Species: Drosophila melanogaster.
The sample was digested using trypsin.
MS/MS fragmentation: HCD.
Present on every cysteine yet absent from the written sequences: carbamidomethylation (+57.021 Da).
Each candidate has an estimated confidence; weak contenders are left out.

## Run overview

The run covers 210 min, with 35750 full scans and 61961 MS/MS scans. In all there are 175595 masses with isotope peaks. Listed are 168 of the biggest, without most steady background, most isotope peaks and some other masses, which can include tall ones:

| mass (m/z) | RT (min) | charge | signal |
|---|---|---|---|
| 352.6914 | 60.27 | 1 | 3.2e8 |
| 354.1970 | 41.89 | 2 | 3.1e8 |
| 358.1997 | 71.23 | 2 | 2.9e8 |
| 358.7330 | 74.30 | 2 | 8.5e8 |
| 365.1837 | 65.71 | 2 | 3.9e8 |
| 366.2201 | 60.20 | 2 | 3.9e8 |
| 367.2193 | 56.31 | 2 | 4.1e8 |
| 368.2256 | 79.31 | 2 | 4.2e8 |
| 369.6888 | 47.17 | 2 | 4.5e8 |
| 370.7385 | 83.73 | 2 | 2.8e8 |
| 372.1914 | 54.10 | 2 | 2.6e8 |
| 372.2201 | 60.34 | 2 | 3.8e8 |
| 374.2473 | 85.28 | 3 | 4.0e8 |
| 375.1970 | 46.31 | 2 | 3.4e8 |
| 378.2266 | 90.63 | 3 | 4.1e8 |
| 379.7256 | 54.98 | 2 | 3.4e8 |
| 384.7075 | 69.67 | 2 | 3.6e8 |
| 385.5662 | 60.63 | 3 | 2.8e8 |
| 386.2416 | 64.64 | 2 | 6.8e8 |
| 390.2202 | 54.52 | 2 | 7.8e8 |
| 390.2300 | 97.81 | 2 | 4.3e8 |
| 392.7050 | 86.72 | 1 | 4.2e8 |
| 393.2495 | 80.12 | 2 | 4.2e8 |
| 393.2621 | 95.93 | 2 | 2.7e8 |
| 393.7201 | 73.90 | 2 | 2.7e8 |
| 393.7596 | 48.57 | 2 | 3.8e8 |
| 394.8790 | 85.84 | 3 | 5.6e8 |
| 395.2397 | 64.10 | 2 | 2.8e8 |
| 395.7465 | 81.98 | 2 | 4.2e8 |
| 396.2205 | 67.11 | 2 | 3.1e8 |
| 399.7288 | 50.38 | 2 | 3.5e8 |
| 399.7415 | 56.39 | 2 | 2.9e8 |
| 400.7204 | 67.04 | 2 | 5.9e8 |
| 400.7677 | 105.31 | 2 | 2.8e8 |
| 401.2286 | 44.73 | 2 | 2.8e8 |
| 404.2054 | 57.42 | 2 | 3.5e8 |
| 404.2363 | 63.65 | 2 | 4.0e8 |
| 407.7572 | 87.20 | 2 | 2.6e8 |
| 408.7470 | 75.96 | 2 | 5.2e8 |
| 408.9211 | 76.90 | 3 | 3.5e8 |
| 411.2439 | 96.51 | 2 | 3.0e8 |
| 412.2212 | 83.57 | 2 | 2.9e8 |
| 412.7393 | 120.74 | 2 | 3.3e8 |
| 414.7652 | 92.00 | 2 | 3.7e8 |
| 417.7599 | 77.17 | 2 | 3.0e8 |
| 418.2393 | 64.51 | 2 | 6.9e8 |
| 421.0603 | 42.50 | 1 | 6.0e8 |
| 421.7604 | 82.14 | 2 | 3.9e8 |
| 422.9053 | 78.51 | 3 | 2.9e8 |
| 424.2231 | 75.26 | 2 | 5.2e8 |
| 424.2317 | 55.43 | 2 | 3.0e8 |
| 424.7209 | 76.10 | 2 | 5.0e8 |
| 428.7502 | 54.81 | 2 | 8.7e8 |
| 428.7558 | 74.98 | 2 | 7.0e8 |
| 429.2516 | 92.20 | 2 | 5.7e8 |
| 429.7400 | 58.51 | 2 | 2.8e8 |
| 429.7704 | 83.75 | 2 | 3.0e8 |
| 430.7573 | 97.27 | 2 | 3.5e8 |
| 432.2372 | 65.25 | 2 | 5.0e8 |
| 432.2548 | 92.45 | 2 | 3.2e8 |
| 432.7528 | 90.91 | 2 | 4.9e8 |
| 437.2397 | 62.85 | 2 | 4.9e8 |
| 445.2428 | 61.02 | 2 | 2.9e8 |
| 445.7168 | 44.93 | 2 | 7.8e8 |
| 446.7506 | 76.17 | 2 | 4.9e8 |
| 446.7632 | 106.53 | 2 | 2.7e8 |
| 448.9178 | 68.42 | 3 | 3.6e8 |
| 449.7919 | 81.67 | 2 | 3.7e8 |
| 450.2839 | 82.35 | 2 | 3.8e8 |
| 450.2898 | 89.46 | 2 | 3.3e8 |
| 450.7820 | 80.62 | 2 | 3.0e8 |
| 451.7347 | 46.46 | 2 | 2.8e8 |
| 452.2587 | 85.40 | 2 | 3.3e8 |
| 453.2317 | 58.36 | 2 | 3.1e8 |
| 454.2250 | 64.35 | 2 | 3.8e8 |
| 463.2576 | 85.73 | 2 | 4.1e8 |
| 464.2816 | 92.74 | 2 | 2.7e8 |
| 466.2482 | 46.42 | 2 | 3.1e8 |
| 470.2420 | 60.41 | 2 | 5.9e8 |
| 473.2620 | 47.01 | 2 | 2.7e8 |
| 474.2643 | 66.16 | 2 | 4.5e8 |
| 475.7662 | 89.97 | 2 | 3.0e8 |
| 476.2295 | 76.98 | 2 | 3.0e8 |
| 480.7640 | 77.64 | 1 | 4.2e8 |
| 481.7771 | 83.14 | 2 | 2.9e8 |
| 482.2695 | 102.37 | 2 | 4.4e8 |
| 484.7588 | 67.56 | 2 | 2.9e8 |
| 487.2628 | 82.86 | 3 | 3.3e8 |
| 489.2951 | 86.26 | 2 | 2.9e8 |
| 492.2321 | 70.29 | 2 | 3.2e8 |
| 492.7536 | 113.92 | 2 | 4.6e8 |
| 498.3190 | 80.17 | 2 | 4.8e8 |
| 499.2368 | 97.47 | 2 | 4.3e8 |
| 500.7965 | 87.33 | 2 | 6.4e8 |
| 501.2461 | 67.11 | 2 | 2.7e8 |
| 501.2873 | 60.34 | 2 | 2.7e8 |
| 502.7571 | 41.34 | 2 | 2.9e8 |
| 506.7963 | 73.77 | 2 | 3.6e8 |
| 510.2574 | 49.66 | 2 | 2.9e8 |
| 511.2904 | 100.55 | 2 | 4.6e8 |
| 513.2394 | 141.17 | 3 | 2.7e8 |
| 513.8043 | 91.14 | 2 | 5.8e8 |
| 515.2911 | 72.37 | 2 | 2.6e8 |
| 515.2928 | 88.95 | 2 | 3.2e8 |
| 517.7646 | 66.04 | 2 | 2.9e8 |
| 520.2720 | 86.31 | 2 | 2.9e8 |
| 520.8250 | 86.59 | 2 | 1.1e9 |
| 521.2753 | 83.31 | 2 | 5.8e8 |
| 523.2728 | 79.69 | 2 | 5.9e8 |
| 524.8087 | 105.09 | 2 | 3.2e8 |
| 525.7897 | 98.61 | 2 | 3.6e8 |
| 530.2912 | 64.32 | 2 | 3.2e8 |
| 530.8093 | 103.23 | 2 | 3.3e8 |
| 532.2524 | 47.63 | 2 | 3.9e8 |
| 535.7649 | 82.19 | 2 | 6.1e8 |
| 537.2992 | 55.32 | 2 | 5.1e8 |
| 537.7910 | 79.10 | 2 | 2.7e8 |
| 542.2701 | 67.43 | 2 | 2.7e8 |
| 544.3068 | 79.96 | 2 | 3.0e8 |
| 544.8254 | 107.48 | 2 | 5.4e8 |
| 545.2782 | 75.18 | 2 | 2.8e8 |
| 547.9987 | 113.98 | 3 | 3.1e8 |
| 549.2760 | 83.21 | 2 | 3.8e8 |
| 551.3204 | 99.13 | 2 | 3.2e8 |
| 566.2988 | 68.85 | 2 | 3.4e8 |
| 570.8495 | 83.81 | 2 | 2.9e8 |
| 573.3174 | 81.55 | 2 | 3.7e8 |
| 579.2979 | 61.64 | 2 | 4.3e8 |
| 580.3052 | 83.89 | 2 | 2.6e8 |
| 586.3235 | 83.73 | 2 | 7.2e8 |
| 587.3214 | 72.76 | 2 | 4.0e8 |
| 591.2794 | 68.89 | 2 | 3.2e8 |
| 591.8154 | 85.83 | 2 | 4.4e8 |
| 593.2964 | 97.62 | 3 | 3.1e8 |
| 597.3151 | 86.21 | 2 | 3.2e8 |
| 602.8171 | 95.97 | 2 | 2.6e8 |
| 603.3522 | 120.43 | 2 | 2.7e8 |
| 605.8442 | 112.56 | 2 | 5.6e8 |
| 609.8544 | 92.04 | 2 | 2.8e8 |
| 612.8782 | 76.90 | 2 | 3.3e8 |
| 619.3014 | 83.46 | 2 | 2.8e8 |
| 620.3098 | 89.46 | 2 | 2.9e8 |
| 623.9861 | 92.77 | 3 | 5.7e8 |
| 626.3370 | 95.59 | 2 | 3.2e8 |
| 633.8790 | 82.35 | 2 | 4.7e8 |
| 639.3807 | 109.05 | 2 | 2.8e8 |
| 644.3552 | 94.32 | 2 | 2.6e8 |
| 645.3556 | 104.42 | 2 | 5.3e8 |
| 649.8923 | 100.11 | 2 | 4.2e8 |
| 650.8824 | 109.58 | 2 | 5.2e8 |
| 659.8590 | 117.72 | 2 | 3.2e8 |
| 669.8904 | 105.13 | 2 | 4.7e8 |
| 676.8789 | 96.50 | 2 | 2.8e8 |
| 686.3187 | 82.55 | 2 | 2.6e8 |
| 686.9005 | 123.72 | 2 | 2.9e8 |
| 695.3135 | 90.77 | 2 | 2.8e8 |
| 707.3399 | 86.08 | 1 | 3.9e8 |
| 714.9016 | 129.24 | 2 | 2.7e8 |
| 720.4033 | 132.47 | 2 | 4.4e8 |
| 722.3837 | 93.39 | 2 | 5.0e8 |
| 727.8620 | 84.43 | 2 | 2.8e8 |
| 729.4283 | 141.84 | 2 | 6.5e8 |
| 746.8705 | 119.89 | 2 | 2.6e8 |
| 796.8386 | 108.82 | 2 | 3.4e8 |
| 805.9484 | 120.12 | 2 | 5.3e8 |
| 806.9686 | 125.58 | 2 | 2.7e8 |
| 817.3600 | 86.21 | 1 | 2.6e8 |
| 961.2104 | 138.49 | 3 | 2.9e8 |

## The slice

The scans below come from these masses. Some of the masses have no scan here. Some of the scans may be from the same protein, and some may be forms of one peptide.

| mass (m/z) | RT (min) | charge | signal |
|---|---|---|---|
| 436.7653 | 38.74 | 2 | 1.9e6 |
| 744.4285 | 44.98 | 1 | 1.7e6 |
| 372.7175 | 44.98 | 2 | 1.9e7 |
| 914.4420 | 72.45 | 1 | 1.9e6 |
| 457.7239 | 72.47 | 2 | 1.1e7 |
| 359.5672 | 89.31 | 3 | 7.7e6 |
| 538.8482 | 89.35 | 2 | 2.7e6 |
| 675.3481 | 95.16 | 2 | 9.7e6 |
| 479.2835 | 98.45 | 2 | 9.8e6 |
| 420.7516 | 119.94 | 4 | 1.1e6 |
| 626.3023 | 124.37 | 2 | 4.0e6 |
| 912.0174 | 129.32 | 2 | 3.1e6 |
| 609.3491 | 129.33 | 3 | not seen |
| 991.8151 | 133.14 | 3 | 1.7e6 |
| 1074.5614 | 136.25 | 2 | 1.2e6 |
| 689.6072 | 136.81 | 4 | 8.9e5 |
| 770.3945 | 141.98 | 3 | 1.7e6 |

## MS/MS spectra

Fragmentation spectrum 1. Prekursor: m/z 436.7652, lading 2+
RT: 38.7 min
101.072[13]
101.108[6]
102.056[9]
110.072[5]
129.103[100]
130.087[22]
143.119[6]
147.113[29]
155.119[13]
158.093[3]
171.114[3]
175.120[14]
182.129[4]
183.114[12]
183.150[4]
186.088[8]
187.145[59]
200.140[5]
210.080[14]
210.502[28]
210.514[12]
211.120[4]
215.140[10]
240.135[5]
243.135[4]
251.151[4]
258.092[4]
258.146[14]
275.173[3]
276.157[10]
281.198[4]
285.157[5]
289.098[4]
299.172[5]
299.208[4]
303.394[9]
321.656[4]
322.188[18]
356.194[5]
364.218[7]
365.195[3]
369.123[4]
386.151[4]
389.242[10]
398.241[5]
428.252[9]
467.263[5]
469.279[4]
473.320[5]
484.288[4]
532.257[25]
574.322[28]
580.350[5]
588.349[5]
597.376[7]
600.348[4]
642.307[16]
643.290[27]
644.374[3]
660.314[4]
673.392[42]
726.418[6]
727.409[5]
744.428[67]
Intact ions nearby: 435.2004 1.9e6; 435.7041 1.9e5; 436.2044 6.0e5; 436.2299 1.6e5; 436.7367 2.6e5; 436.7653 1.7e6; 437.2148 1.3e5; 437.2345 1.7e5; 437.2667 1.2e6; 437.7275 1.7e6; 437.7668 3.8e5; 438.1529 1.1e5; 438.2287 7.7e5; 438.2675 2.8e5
Potential peptides:
1. KAVGQLEK | 0.99
Explained peaks:
ion	m/z
imm Q	101.07
a1	101.11
imm E	102.06
y1-H2O	129.10
y1-NH3	130.09
y1	147.11
b2-H2O	182.13
b2-NH3	183.11
b2	200.14
y2-H2O	258.15
y2	276.16
b3-H2O	281.20
VGQ internal	285.16
GQL internal	299.17
b3	299.21
AVGQ internal	356.19
y3	389.24
VGQL internal	398.24
p-NH3 2+	428.25
b5-NH3	467.26
b5	484.29
y5	574.32
b6-NH3	580.35
b6	597.38
y6	673.39
b7	726.42
y7-NH3	727.41
y7	744.43

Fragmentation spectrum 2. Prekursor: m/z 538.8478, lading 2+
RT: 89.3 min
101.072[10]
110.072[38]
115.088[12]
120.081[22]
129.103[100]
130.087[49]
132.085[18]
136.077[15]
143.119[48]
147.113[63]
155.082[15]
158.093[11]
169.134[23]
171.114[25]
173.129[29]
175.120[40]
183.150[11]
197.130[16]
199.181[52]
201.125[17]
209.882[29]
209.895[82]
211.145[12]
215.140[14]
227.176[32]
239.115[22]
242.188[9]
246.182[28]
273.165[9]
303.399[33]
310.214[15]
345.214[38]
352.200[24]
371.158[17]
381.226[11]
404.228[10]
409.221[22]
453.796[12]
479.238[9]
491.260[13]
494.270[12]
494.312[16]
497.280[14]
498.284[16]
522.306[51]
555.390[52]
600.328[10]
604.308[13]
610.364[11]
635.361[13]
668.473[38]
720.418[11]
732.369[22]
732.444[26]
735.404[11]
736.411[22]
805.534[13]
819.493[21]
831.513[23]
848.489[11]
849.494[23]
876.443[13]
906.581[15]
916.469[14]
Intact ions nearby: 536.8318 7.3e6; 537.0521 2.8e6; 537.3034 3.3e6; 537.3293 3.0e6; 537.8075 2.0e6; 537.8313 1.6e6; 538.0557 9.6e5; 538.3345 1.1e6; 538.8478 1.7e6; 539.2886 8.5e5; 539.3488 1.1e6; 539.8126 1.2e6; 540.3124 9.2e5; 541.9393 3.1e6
Potential peptides:
1. GITHLPIVVK | 0.99
Explained peaks:
ion	m/z
imm H	110.07
y1-H2O	129.10
y1-NH3	130.09
a2	143.12
y1	147.11
b2	171.11
y2	246.18
PIV internal	310.21
ITH internal	352.20
a4	381.23
b4	409.22
y8 2+	453.80
a5	494.31
b5	522.31
y5	555.39
y6	668.47
b7	732.44
y7	805.53
b8	831.51
y8	906.58

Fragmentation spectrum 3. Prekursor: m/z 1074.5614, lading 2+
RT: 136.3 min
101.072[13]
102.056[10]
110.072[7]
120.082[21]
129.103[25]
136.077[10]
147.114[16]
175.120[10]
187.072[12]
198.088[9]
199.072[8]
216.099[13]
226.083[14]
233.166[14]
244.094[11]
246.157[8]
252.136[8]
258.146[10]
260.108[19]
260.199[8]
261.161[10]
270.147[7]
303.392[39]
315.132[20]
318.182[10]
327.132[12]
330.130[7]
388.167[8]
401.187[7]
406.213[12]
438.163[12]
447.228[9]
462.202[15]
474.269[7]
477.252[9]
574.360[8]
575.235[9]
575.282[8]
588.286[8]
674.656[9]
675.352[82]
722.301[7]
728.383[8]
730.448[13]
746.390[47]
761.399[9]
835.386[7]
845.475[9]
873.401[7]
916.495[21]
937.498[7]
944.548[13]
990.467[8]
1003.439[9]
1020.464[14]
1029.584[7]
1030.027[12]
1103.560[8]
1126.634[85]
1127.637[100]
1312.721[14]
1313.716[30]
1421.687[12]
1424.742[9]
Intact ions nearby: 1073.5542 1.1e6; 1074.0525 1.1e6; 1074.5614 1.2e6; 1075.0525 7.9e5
Potential peptides:
1. IFGEQMQWPLGIAPTAMQK as its M+2 isotope | 0.90
Explained peaks:
ion	m/z
imm Q	101.07
imm E	102.06
imm F	120.08
y1-H2O	129.10
y1	147.11
GE internal	187.07
a2	233.17
APT-H2O internal	252.14
y2-NH3	258.15
QM internal	260.11
b2	261.16
APT internal	270.15
GEQ internal	315.13
b3	318.18
QMQ internal	388.17
PTAM internal	401.19
y3	406.21
b4	447.23
FGEQ internal	462.20
y4	477.25
b5	575.28
y6	675.35
y7-H2O	728.38
y7	746.39
y9	916.50
b8-NH3	1003.44
b8	1020.46
y10	1029.58
y11	1126.63
y11 iso1	1127.64
y12	1312.72
y12 iso1	1313.72

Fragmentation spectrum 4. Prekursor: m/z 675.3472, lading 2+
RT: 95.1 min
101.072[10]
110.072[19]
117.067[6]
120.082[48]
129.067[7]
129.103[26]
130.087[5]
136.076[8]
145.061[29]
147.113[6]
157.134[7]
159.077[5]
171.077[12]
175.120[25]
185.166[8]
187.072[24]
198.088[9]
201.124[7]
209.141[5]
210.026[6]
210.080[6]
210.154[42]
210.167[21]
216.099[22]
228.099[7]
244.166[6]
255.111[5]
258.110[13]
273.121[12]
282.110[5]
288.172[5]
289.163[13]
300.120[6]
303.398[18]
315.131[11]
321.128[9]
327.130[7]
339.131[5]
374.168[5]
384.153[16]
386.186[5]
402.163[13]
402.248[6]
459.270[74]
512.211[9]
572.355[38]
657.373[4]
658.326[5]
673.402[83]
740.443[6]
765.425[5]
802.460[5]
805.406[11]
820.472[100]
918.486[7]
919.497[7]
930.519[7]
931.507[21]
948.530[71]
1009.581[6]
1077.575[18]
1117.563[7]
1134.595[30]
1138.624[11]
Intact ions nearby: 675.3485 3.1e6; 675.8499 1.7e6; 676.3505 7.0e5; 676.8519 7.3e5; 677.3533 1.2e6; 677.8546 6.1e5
Potential peptides:
1. SGAGEQFTLGLNR | 0.99
Explained peaks:
ion	m/z
imm Q	101.07
a2	117.07
imm F	120.08
GA internal	129.07
b2	145.06
GE-CO internal	159.08
y1	175.12
GE internal	187.07
b3-H2O	198.09
b3	216.10
b4-H2O	255.11
EQ internal	258.11
b4	273.12
y2	289.16
GEQ internal	315.13
a5	374.17
b5-H2O	384.15
b5	402.16
y3	402.25
y4	459.27
b6-H2O	512.21
y5	572.36
y6	673.40
y7-H2O	802.46
y7	820.47
y8-H2O	930.52
y8-NH3	931.51
y8	948.53
y9	1077.58
y10-NH3	1117.56
y10	1134.60

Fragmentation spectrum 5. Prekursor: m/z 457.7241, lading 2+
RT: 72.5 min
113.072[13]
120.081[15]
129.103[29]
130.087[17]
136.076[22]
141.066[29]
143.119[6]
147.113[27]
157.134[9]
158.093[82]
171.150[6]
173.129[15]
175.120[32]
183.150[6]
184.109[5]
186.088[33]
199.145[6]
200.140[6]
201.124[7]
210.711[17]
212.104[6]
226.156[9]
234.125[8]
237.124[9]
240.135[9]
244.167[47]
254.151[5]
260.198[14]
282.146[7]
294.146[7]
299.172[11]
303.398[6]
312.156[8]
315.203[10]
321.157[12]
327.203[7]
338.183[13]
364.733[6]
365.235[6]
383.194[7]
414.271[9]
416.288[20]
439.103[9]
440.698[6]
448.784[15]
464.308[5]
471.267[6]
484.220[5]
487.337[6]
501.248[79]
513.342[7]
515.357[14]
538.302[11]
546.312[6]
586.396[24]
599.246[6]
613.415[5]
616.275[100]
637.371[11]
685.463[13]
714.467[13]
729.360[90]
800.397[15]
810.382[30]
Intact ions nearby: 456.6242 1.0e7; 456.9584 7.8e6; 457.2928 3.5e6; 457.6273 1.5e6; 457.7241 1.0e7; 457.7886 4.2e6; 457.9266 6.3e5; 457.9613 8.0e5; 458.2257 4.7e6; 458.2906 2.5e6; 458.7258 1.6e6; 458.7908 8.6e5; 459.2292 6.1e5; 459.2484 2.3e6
Potential peptides:
1. NALDYYR | 0.99
Explained peaks:
ion	m/z
imm Y	136.08
a2	158.09
y1	175.12
b2	186.09
b3-NH3	282.15
b3	299.17
y2-NH3	321.16
y2	338.18
y3-NH3	484.22
y3	501.25
y4-NH3	599.25
y4	616.28
y5	729.36
y6	800.40

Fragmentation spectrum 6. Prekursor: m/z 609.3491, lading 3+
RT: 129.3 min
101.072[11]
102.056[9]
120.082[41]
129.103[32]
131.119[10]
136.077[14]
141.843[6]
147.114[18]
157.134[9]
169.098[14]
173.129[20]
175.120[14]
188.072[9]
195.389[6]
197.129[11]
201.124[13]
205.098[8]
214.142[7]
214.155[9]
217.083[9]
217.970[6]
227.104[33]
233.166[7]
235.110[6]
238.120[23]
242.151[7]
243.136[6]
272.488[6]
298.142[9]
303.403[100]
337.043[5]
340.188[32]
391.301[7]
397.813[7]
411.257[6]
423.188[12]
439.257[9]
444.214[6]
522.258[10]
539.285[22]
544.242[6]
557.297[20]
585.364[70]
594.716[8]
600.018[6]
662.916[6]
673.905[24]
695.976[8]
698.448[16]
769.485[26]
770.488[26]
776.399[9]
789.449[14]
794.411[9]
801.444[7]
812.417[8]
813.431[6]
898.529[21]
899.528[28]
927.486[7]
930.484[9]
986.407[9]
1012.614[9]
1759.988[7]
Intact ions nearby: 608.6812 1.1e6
Potential peptides:
1. QIDTVPASIEALPEIVK as its M+3 isotope | 0.99
Explained peaks:
ion	m/z
a1	101.07
imm E	102.06
y1-H2O	129.10
y1	147.11
a2	214.16
b2	242.15
LPE internal	340.19
PEIV internal	439.26
b5-H2O	539.29
b5	557.30
y5	585.36
y6	698.45
y7	769.49
y7 iso1	770.49
b8-H2O	794.41
b8	812.42
y8	898.53
y8 iso1	899.53

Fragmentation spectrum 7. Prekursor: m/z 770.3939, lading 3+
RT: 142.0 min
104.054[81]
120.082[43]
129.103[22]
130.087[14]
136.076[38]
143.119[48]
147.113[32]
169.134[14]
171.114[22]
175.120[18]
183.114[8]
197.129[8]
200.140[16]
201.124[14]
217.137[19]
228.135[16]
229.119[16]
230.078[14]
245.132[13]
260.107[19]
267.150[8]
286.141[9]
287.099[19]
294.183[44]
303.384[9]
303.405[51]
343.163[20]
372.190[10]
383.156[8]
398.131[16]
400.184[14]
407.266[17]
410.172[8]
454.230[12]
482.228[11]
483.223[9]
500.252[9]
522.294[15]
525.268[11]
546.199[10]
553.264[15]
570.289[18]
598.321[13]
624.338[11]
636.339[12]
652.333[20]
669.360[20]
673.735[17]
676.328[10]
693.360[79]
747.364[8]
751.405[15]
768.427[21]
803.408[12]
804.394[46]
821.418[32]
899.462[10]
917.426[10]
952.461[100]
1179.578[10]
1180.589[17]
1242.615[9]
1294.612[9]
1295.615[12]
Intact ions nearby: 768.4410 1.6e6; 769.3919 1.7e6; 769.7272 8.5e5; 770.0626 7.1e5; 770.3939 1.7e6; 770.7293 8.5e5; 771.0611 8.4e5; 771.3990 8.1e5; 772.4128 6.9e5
Potential peptides:
1. AVGDNLVVMLDGGIMQGNDIFK as its M+3 isotope | 0.99
Explained peaks:
ion	m/z
imm M	104.05
imm F	120.08
y1-H2O	129.10
y1-NH3	130.09
a2	143.12
y1	147.11
b2	171.11
a3	200.14
LD-CO internal	201.12
ML-CO internal	217.14
b3	228.14
LD internal	229.12
DN internal	230.08
ML internal	245.13
MQ internal	260.11
LDG internal	286.14
GDN internal	287.10
y2	294.18
b4	343.16
GDNL internal	400.18
y3	407.27
y4	522.29
b6-NH3	553.26
b6	570.29
y5	636.34
b7-NH3	652.33
b7	669.36
y6-NH3	676.33
y6	693.36
b8-NH3	751.41
b8	768.43
y7-H2O	803.41
y7-NH3	804.39
y7	821.42
b9	899.46
y8	952.46
y11	1179.58
y11 iso1	1180.59
y12	1294.61
y12 iso1	1295.62

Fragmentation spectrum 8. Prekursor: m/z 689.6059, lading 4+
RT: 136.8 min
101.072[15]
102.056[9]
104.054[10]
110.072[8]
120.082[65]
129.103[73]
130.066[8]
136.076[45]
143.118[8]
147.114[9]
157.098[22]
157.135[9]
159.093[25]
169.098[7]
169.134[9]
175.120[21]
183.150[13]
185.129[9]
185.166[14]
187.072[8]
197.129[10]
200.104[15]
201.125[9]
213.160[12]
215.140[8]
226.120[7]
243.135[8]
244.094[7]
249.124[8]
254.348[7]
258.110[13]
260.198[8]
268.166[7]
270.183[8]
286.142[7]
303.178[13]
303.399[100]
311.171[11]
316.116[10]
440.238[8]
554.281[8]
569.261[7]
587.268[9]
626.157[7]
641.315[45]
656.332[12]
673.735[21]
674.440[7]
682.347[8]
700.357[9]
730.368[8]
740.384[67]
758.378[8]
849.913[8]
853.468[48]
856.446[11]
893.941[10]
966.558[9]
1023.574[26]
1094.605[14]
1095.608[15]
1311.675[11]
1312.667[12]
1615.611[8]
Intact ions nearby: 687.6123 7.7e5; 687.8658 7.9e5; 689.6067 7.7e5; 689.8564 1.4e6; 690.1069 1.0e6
Potential peptides:
1. GVLTAEDAVLAQEFGCAGLIVSNHGAR | 0.99
Explained peaks:
ion	m/z
imm Q	101.07
imm E	102.06
imm H	110.07
imm F	120.08
a2	129.10
b2	157.10
LA-CO internal	157.14
y1	175.12
LA internal	185.13
VL-CO internal	185.17
DA internal	187.07
LT-H2O internal	197.13
AQ internal	200.10
VL internal	213.16
LT internal	215.14
QE internal	258.11
b3	270.18
DAV internal	286.14
y3	303.18
AED internal	316.12
y4	440.24
y5	554.28
y6	641.32
y13 2+	656.33
y7	740.38
y16-NH3 2+	849.91
y8	853.47
b9	856.45
y17 2+	893.94
y9	966.56
y10	1023.57
y11	1094.61
y11 iso1	1095.61
y13	1311.68
y13 iso1	1312.67

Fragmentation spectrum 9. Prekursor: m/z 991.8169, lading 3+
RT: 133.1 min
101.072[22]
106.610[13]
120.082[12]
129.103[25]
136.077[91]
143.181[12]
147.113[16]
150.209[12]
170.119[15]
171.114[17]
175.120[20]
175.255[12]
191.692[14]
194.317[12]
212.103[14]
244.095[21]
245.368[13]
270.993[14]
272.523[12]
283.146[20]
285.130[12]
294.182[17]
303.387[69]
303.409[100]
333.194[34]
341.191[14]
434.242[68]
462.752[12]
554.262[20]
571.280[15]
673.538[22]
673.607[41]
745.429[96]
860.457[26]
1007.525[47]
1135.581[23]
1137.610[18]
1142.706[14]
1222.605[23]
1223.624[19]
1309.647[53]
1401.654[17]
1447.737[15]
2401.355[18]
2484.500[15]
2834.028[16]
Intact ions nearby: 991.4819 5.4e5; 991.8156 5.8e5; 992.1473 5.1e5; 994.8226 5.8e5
Potential peptides:
1. ATGVGNAAMGASGINEYVSSQFDPTITWK as its M+1 isotope | 0.90
Explained peaks:
ion	m/z
imm Q	101.07
imm F	120.08
y1-H2O	129.10
imm Y	136.08
y1	147.11
GI internal	171.11
b3-H2O	212.10
NE internal	244.10
y2	333.19
y3	434.24
b7-NH3	554.26
b7	571.28
y6	745.43
y7	860.46
y8	1007.53
y9	1135.58
y10	1222.61
y11	1309.65
b16	1401.65

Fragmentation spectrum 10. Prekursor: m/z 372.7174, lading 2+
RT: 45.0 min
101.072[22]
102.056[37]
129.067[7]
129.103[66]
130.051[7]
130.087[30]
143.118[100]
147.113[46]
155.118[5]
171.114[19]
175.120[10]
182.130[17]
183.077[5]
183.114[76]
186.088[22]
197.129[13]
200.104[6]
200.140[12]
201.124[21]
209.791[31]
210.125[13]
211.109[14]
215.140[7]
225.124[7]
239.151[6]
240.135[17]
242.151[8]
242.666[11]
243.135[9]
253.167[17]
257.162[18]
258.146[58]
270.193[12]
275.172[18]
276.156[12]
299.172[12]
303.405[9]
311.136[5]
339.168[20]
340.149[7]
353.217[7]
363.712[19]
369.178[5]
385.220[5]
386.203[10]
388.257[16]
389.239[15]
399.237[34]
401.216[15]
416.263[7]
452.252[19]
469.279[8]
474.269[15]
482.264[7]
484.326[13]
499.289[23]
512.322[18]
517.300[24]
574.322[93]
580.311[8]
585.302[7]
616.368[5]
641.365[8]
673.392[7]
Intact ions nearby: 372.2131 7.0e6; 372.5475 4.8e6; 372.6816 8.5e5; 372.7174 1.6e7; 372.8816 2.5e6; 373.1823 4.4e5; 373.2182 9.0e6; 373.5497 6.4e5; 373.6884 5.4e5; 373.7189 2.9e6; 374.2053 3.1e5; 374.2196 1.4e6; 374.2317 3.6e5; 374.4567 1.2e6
Relative to scan 1, this peptide measures about 128.10 Da lighter. Recurring here: scan 1's y1, y2, y3, y5 and y6. Shifted by that mass: that scan's b3 to 171.11 (b2 here), b6 to 469.28 (b5 here).
Potential peptides:
1. AVGQLEK | 0.99
Explained peaks:
ion	m/z
imm Q	101.07
imm E	102.06
y1-H2O	129.10
y1-NH3	130.09
a2	143.12
y1	147.11
b2	171.11
GQ internal	186.09
a3	200.14
b3-H2O	210.13
LE-CO internal	215.14
LE-H2O internal	225.12
QL internal	242.15
LE internal	243.14
y2-H2O	258.15
y2	276.16
GQL internal	299.17
b4-NH3	339.17
p-H2O 2+	363.71
y3	389.24
b5-NH3	452.25
b5	469.28
y4-H2O	499.29
y4	517.30
y5	574.32
b6-H2O	580.31
y6	673.39

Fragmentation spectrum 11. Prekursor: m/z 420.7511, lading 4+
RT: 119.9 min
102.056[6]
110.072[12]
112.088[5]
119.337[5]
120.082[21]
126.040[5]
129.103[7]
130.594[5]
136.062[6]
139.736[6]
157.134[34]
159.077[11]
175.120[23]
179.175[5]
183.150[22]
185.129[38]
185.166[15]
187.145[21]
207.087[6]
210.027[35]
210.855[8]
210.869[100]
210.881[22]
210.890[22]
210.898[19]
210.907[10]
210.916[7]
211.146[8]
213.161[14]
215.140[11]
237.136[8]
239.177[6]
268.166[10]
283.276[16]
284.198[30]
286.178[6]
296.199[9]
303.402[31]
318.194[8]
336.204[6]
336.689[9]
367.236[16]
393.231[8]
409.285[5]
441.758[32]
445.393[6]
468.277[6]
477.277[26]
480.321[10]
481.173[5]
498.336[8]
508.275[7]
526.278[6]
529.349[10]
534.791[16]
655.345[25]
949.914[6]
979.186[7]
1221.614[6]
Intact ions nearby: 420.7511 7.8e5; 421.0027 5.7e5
Potential peptides:
1. ALVLTIDAPIFGHRR as its M+1 isotope | 0.99
Explained peaks:
ion	m/z
imm H	110.07
imm R-NH3	112.09
imm F	120.08
a2	157.13
y1	175.12
b2	185.13
b3	284.20
y5 2+	336.69
y6 2+	393.23
y7 2+	441.76
y3	468.28
y8 2+	477.28
b5-H2O	480.32
b5	498.34
y4-NH3	508.28
y9-NH3 2+	526.28
y9 2+	534.79
y5-NH3	655.35

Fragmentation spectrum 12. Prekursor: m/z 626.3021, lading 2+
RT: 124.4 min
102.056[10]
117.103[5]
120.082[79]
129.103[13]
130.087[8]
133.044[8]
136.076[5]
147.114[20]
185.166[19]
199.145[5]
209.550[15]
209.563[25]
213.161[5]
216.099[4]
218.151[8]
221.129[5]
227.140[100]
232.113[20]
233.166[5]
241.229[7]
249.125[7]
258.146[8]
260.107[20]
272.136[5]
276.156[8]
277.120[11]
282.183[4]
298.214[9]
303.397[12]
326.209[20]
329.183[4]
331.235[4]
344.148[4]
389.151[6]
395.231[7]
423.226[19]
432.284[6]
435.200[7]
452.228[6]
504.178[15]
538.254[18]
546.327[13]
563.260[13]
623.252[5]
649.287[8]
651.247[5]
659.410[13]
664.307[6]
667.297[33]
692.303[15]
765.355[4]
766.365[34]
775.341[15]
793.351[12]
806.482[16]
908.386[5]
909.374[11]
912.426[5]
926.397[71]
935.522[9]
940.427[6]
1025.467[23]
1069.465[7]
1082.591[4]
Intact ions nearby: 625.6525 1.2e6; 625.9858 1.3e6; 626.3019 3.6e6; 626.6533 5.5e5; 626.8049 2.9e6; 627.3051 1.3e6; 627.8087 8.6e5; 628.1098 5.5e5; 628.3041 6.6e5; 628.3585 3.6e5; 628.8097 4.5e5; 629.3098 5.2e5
Potential peptides:
1. (+42.01)-ALVCVEDFEK | 0.99
Explained peaks:
ion	m/z
imm E	102.06
imm F	120.08
y1-H2O	129.10
y1-NH3	130.09
imm C(cam)	133.04
y1	147.11
LV-CO internal	185.17
a2	199.15
LV internal	213.16
b2	227.14
VC-CO internal	232.11
FE-CO internal	249.13
y2-H2O	258.15
VC internal	260.11
y2	276.16
FE internal	277.12
a3	298.21
b3	326.21
VED internal	344.15
CVE internal	389.15
y3	423.23
CVED internal	504.18
y4	538.25
y5-H2O	649.29
y5	667.30
y6	766.37
y7-H2O	908.39
y7-NH3	909.37
y7	926.40
y8	1025.47
Likely also present: RDYQETFEFINTLAK, 3+, precursor 625.65. Ions: y2 218.15, b2 272.14, y3 331.24, y4 432.28, b3 435.20, y5 546.33, b4 563.26, y6 659.41, b5 692.30, b6 793.35, y7 806.48, y8 935.52, b7 940.43, b8 1069.47, y9 1082.59

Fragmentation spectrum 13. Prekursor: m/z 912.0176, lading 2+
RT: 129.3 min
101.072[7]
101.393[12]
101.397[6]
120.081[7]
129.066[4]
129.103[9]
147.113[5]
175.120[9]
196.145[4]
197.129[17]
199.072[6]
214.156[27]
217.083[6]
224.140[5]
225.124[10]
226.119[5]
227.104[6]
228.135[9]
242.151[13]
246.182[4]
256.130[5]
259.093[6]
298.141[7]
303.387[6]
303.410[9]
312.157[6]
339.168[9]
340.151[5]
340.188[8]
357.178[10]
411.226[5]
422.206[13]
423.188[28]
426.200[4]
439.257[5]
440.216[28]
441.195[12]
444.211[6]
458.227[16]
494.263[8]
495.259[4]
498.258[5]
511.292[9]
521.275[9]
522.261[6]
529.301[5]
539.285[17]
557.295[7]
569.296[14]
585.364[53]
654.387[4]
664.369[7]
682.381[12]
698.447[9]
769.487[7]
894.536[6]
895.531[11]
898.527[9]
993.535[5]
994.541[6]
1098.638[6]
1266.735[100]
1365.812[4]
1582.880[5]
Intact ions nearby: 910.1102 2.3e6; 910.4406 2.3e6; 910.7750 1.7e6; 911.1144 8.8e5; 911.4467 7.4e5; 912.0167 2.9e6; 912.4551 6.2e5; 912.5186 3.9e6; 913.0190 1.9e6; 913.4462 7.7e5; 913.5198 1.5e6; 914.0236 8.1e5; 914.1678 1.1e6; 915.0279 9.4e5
Potential peptides:
1. QIDTVPASIEALPEIVK | 0.99
Explained peaks:
ion	m/z
a1	101.07
y1-H2O	129.10
y1	147.11
VP internal	197.13
DT-H2O internal	199.07
a2	214.16
DT internal	217.08
b2-H2O	224.14
b2-NH3	225.12
PE internal	227.10
b2	242.15
y2	246.18
PAS internal	256.13
b3-H2O	339.17
b3-NH3	340.15
LPE internal	340.19
b3	357.18
EALP internal	411.23
PEIV internal	439.26
b4-H2O	440.22
b4-NH3	441.20
b4	458.23
PASIE internal	498.26
a5	529.30
b5-H2O	539.29
b5	557.30
PASIEA internal	569.30
y5	585.36
y6	698.45
y7	769.49
y8	898.53
y10	1098.64
y12	1266.74
y13	1365.81

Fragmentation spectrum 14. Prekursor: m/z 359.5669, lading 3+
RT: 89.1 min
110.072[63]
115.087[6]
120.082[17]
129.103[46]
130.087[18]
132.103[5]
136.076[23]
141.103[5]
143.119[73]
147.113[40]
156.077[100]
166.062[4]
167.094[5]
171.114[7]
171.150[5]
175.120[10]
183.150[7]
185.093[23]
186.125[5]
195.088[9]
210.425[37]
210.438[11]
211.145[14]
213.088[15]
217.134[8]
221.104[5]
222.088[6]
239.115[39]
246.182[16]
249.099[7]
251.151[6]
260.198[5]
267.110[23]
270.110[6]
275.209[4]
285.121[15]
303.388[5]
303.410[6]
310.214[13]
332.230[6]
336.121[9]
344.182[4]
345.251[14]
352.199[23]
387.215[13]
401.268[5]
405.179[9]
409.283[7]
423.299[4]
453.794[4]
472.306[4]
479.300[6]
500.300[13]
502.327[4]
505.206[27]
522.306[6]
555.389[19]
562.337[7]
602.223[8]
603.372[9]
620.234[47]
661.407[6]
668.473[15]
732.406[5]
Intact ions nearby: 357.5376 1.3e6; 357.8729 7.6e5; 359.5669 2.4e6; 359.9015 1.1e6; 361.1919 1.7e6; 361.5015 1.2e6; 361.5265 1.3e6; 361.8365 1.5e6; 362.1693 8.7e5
The same neutral mass as scan 2, at another charge and at about the same time. The peaks in common include that scan's b2, b5, y1, y2, y5, y6 and y8 2+.
Potential peptides:
1. GITHLPIVVK | 0.99
Explained peaks:
ion	m/z
imm H	110.07
y1-H2O	129.10
y1-NH3	130.09
a2	143.12
y1	147.11
b2	171.11
y2	246.18
PIV internal	310.21
y3	345.25
ITH internal	352.20
PIVV internal	409.28
LPIV internal	423.30
y8 2+	453.79
b5	522.31
y5	555.39
y6	668.47

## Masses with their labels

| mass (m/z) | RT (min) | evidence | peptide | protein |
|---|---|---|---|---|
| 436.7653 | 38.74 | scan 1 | KAVGQLEK | (S)-2-hydroxy-acid oxidase (A1Z8D2) |
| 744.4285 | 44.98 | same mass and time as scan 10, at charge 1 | AVGQLEK | (S)-2-hydroxy-acid oxidase (A1Z8D2) |
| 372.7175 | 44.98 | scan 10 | AVGQLEK | (S)-2-hydroxy-acid oxidase (A1Z8D2) |
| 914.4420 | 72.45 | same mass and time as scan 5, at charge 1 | NALDYYR | (S)-2-hydroxy-acid oxidase (A1Z8D2) |
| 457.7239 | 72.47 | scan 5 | NALDYYR | (S)-2-hydroxy-acid oxidase (A1Z8D2) |
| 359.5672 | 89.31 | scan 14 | GITHLPIVVK | (S)-2-hydroxy-acid oxidase (A1Z8D2) |
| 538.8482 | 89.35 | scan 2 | GITHLPIVVK | (S)-2-hydroxy-acid oxidase (A1Z8D2) |
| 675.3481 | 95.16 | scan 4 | SGAGEQFTLGLNR | (S)-2-hydroxy-acid oxidase (A1Z8D2) |
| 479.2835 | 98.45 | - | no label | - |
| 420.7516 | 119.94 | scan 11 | ALVLTIDAPIFGHRR as its M+1 isotope | (S)-2-hydroxy-acid oxidase (A1Z8D2) |
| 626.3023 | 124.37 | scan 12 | (+42.01)-ALVCVEDFEK | (S)-2-hydroxy-acid oxidase (A1Z8D2) |
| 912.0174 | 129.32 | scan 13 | QIDTVPASIEALPEIVK | (S)-2-hydroxy-acid oxidase (A1Z8D2) |
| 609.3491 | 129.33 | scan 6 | QIDTVPASIEALPEIVK as its M+3 isotope | (S)-2-hydroxy-acid oxidase (A1Z8D2) |
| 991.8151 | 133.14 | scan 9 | ATGVGNAAMGASGINEYVSSQFDPTITWK as its M+1 isotope | (S)-2-hydroxy-acid oxidase (A1Z8D2) |
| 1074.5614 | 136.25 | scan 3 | IFGEQMQWPLGIAPTAMQK as its M+2 isotope | (S)-2-hydroxy-acid oxidase (A1Z8D2) |
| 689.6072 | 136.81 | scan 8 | GVLTAEDAVLAQEFGCAGLIVSNHGAR | (S)-2-hydroxy-acid oxidase (A1Z8D2) |
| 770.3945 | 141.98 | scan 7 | AVGDNLVVMLDGGIMQGNDIFK as its M+3 isotope | (S)-2-hydroxy-acid oxidase (A1Z8D2) |

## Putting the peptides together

- Scans 1, 2, 3, 4, 5, 6, 7, 8, 9, 10, 11, 12, 13 and 14: 12 peptides of (S)-2-hydroxy-acid oxidase (CG18003-RC, A1Z8D2). These scans cover residues 36-73, 98-116, 186-200, 223-251 and 258-333 of its 400 residues.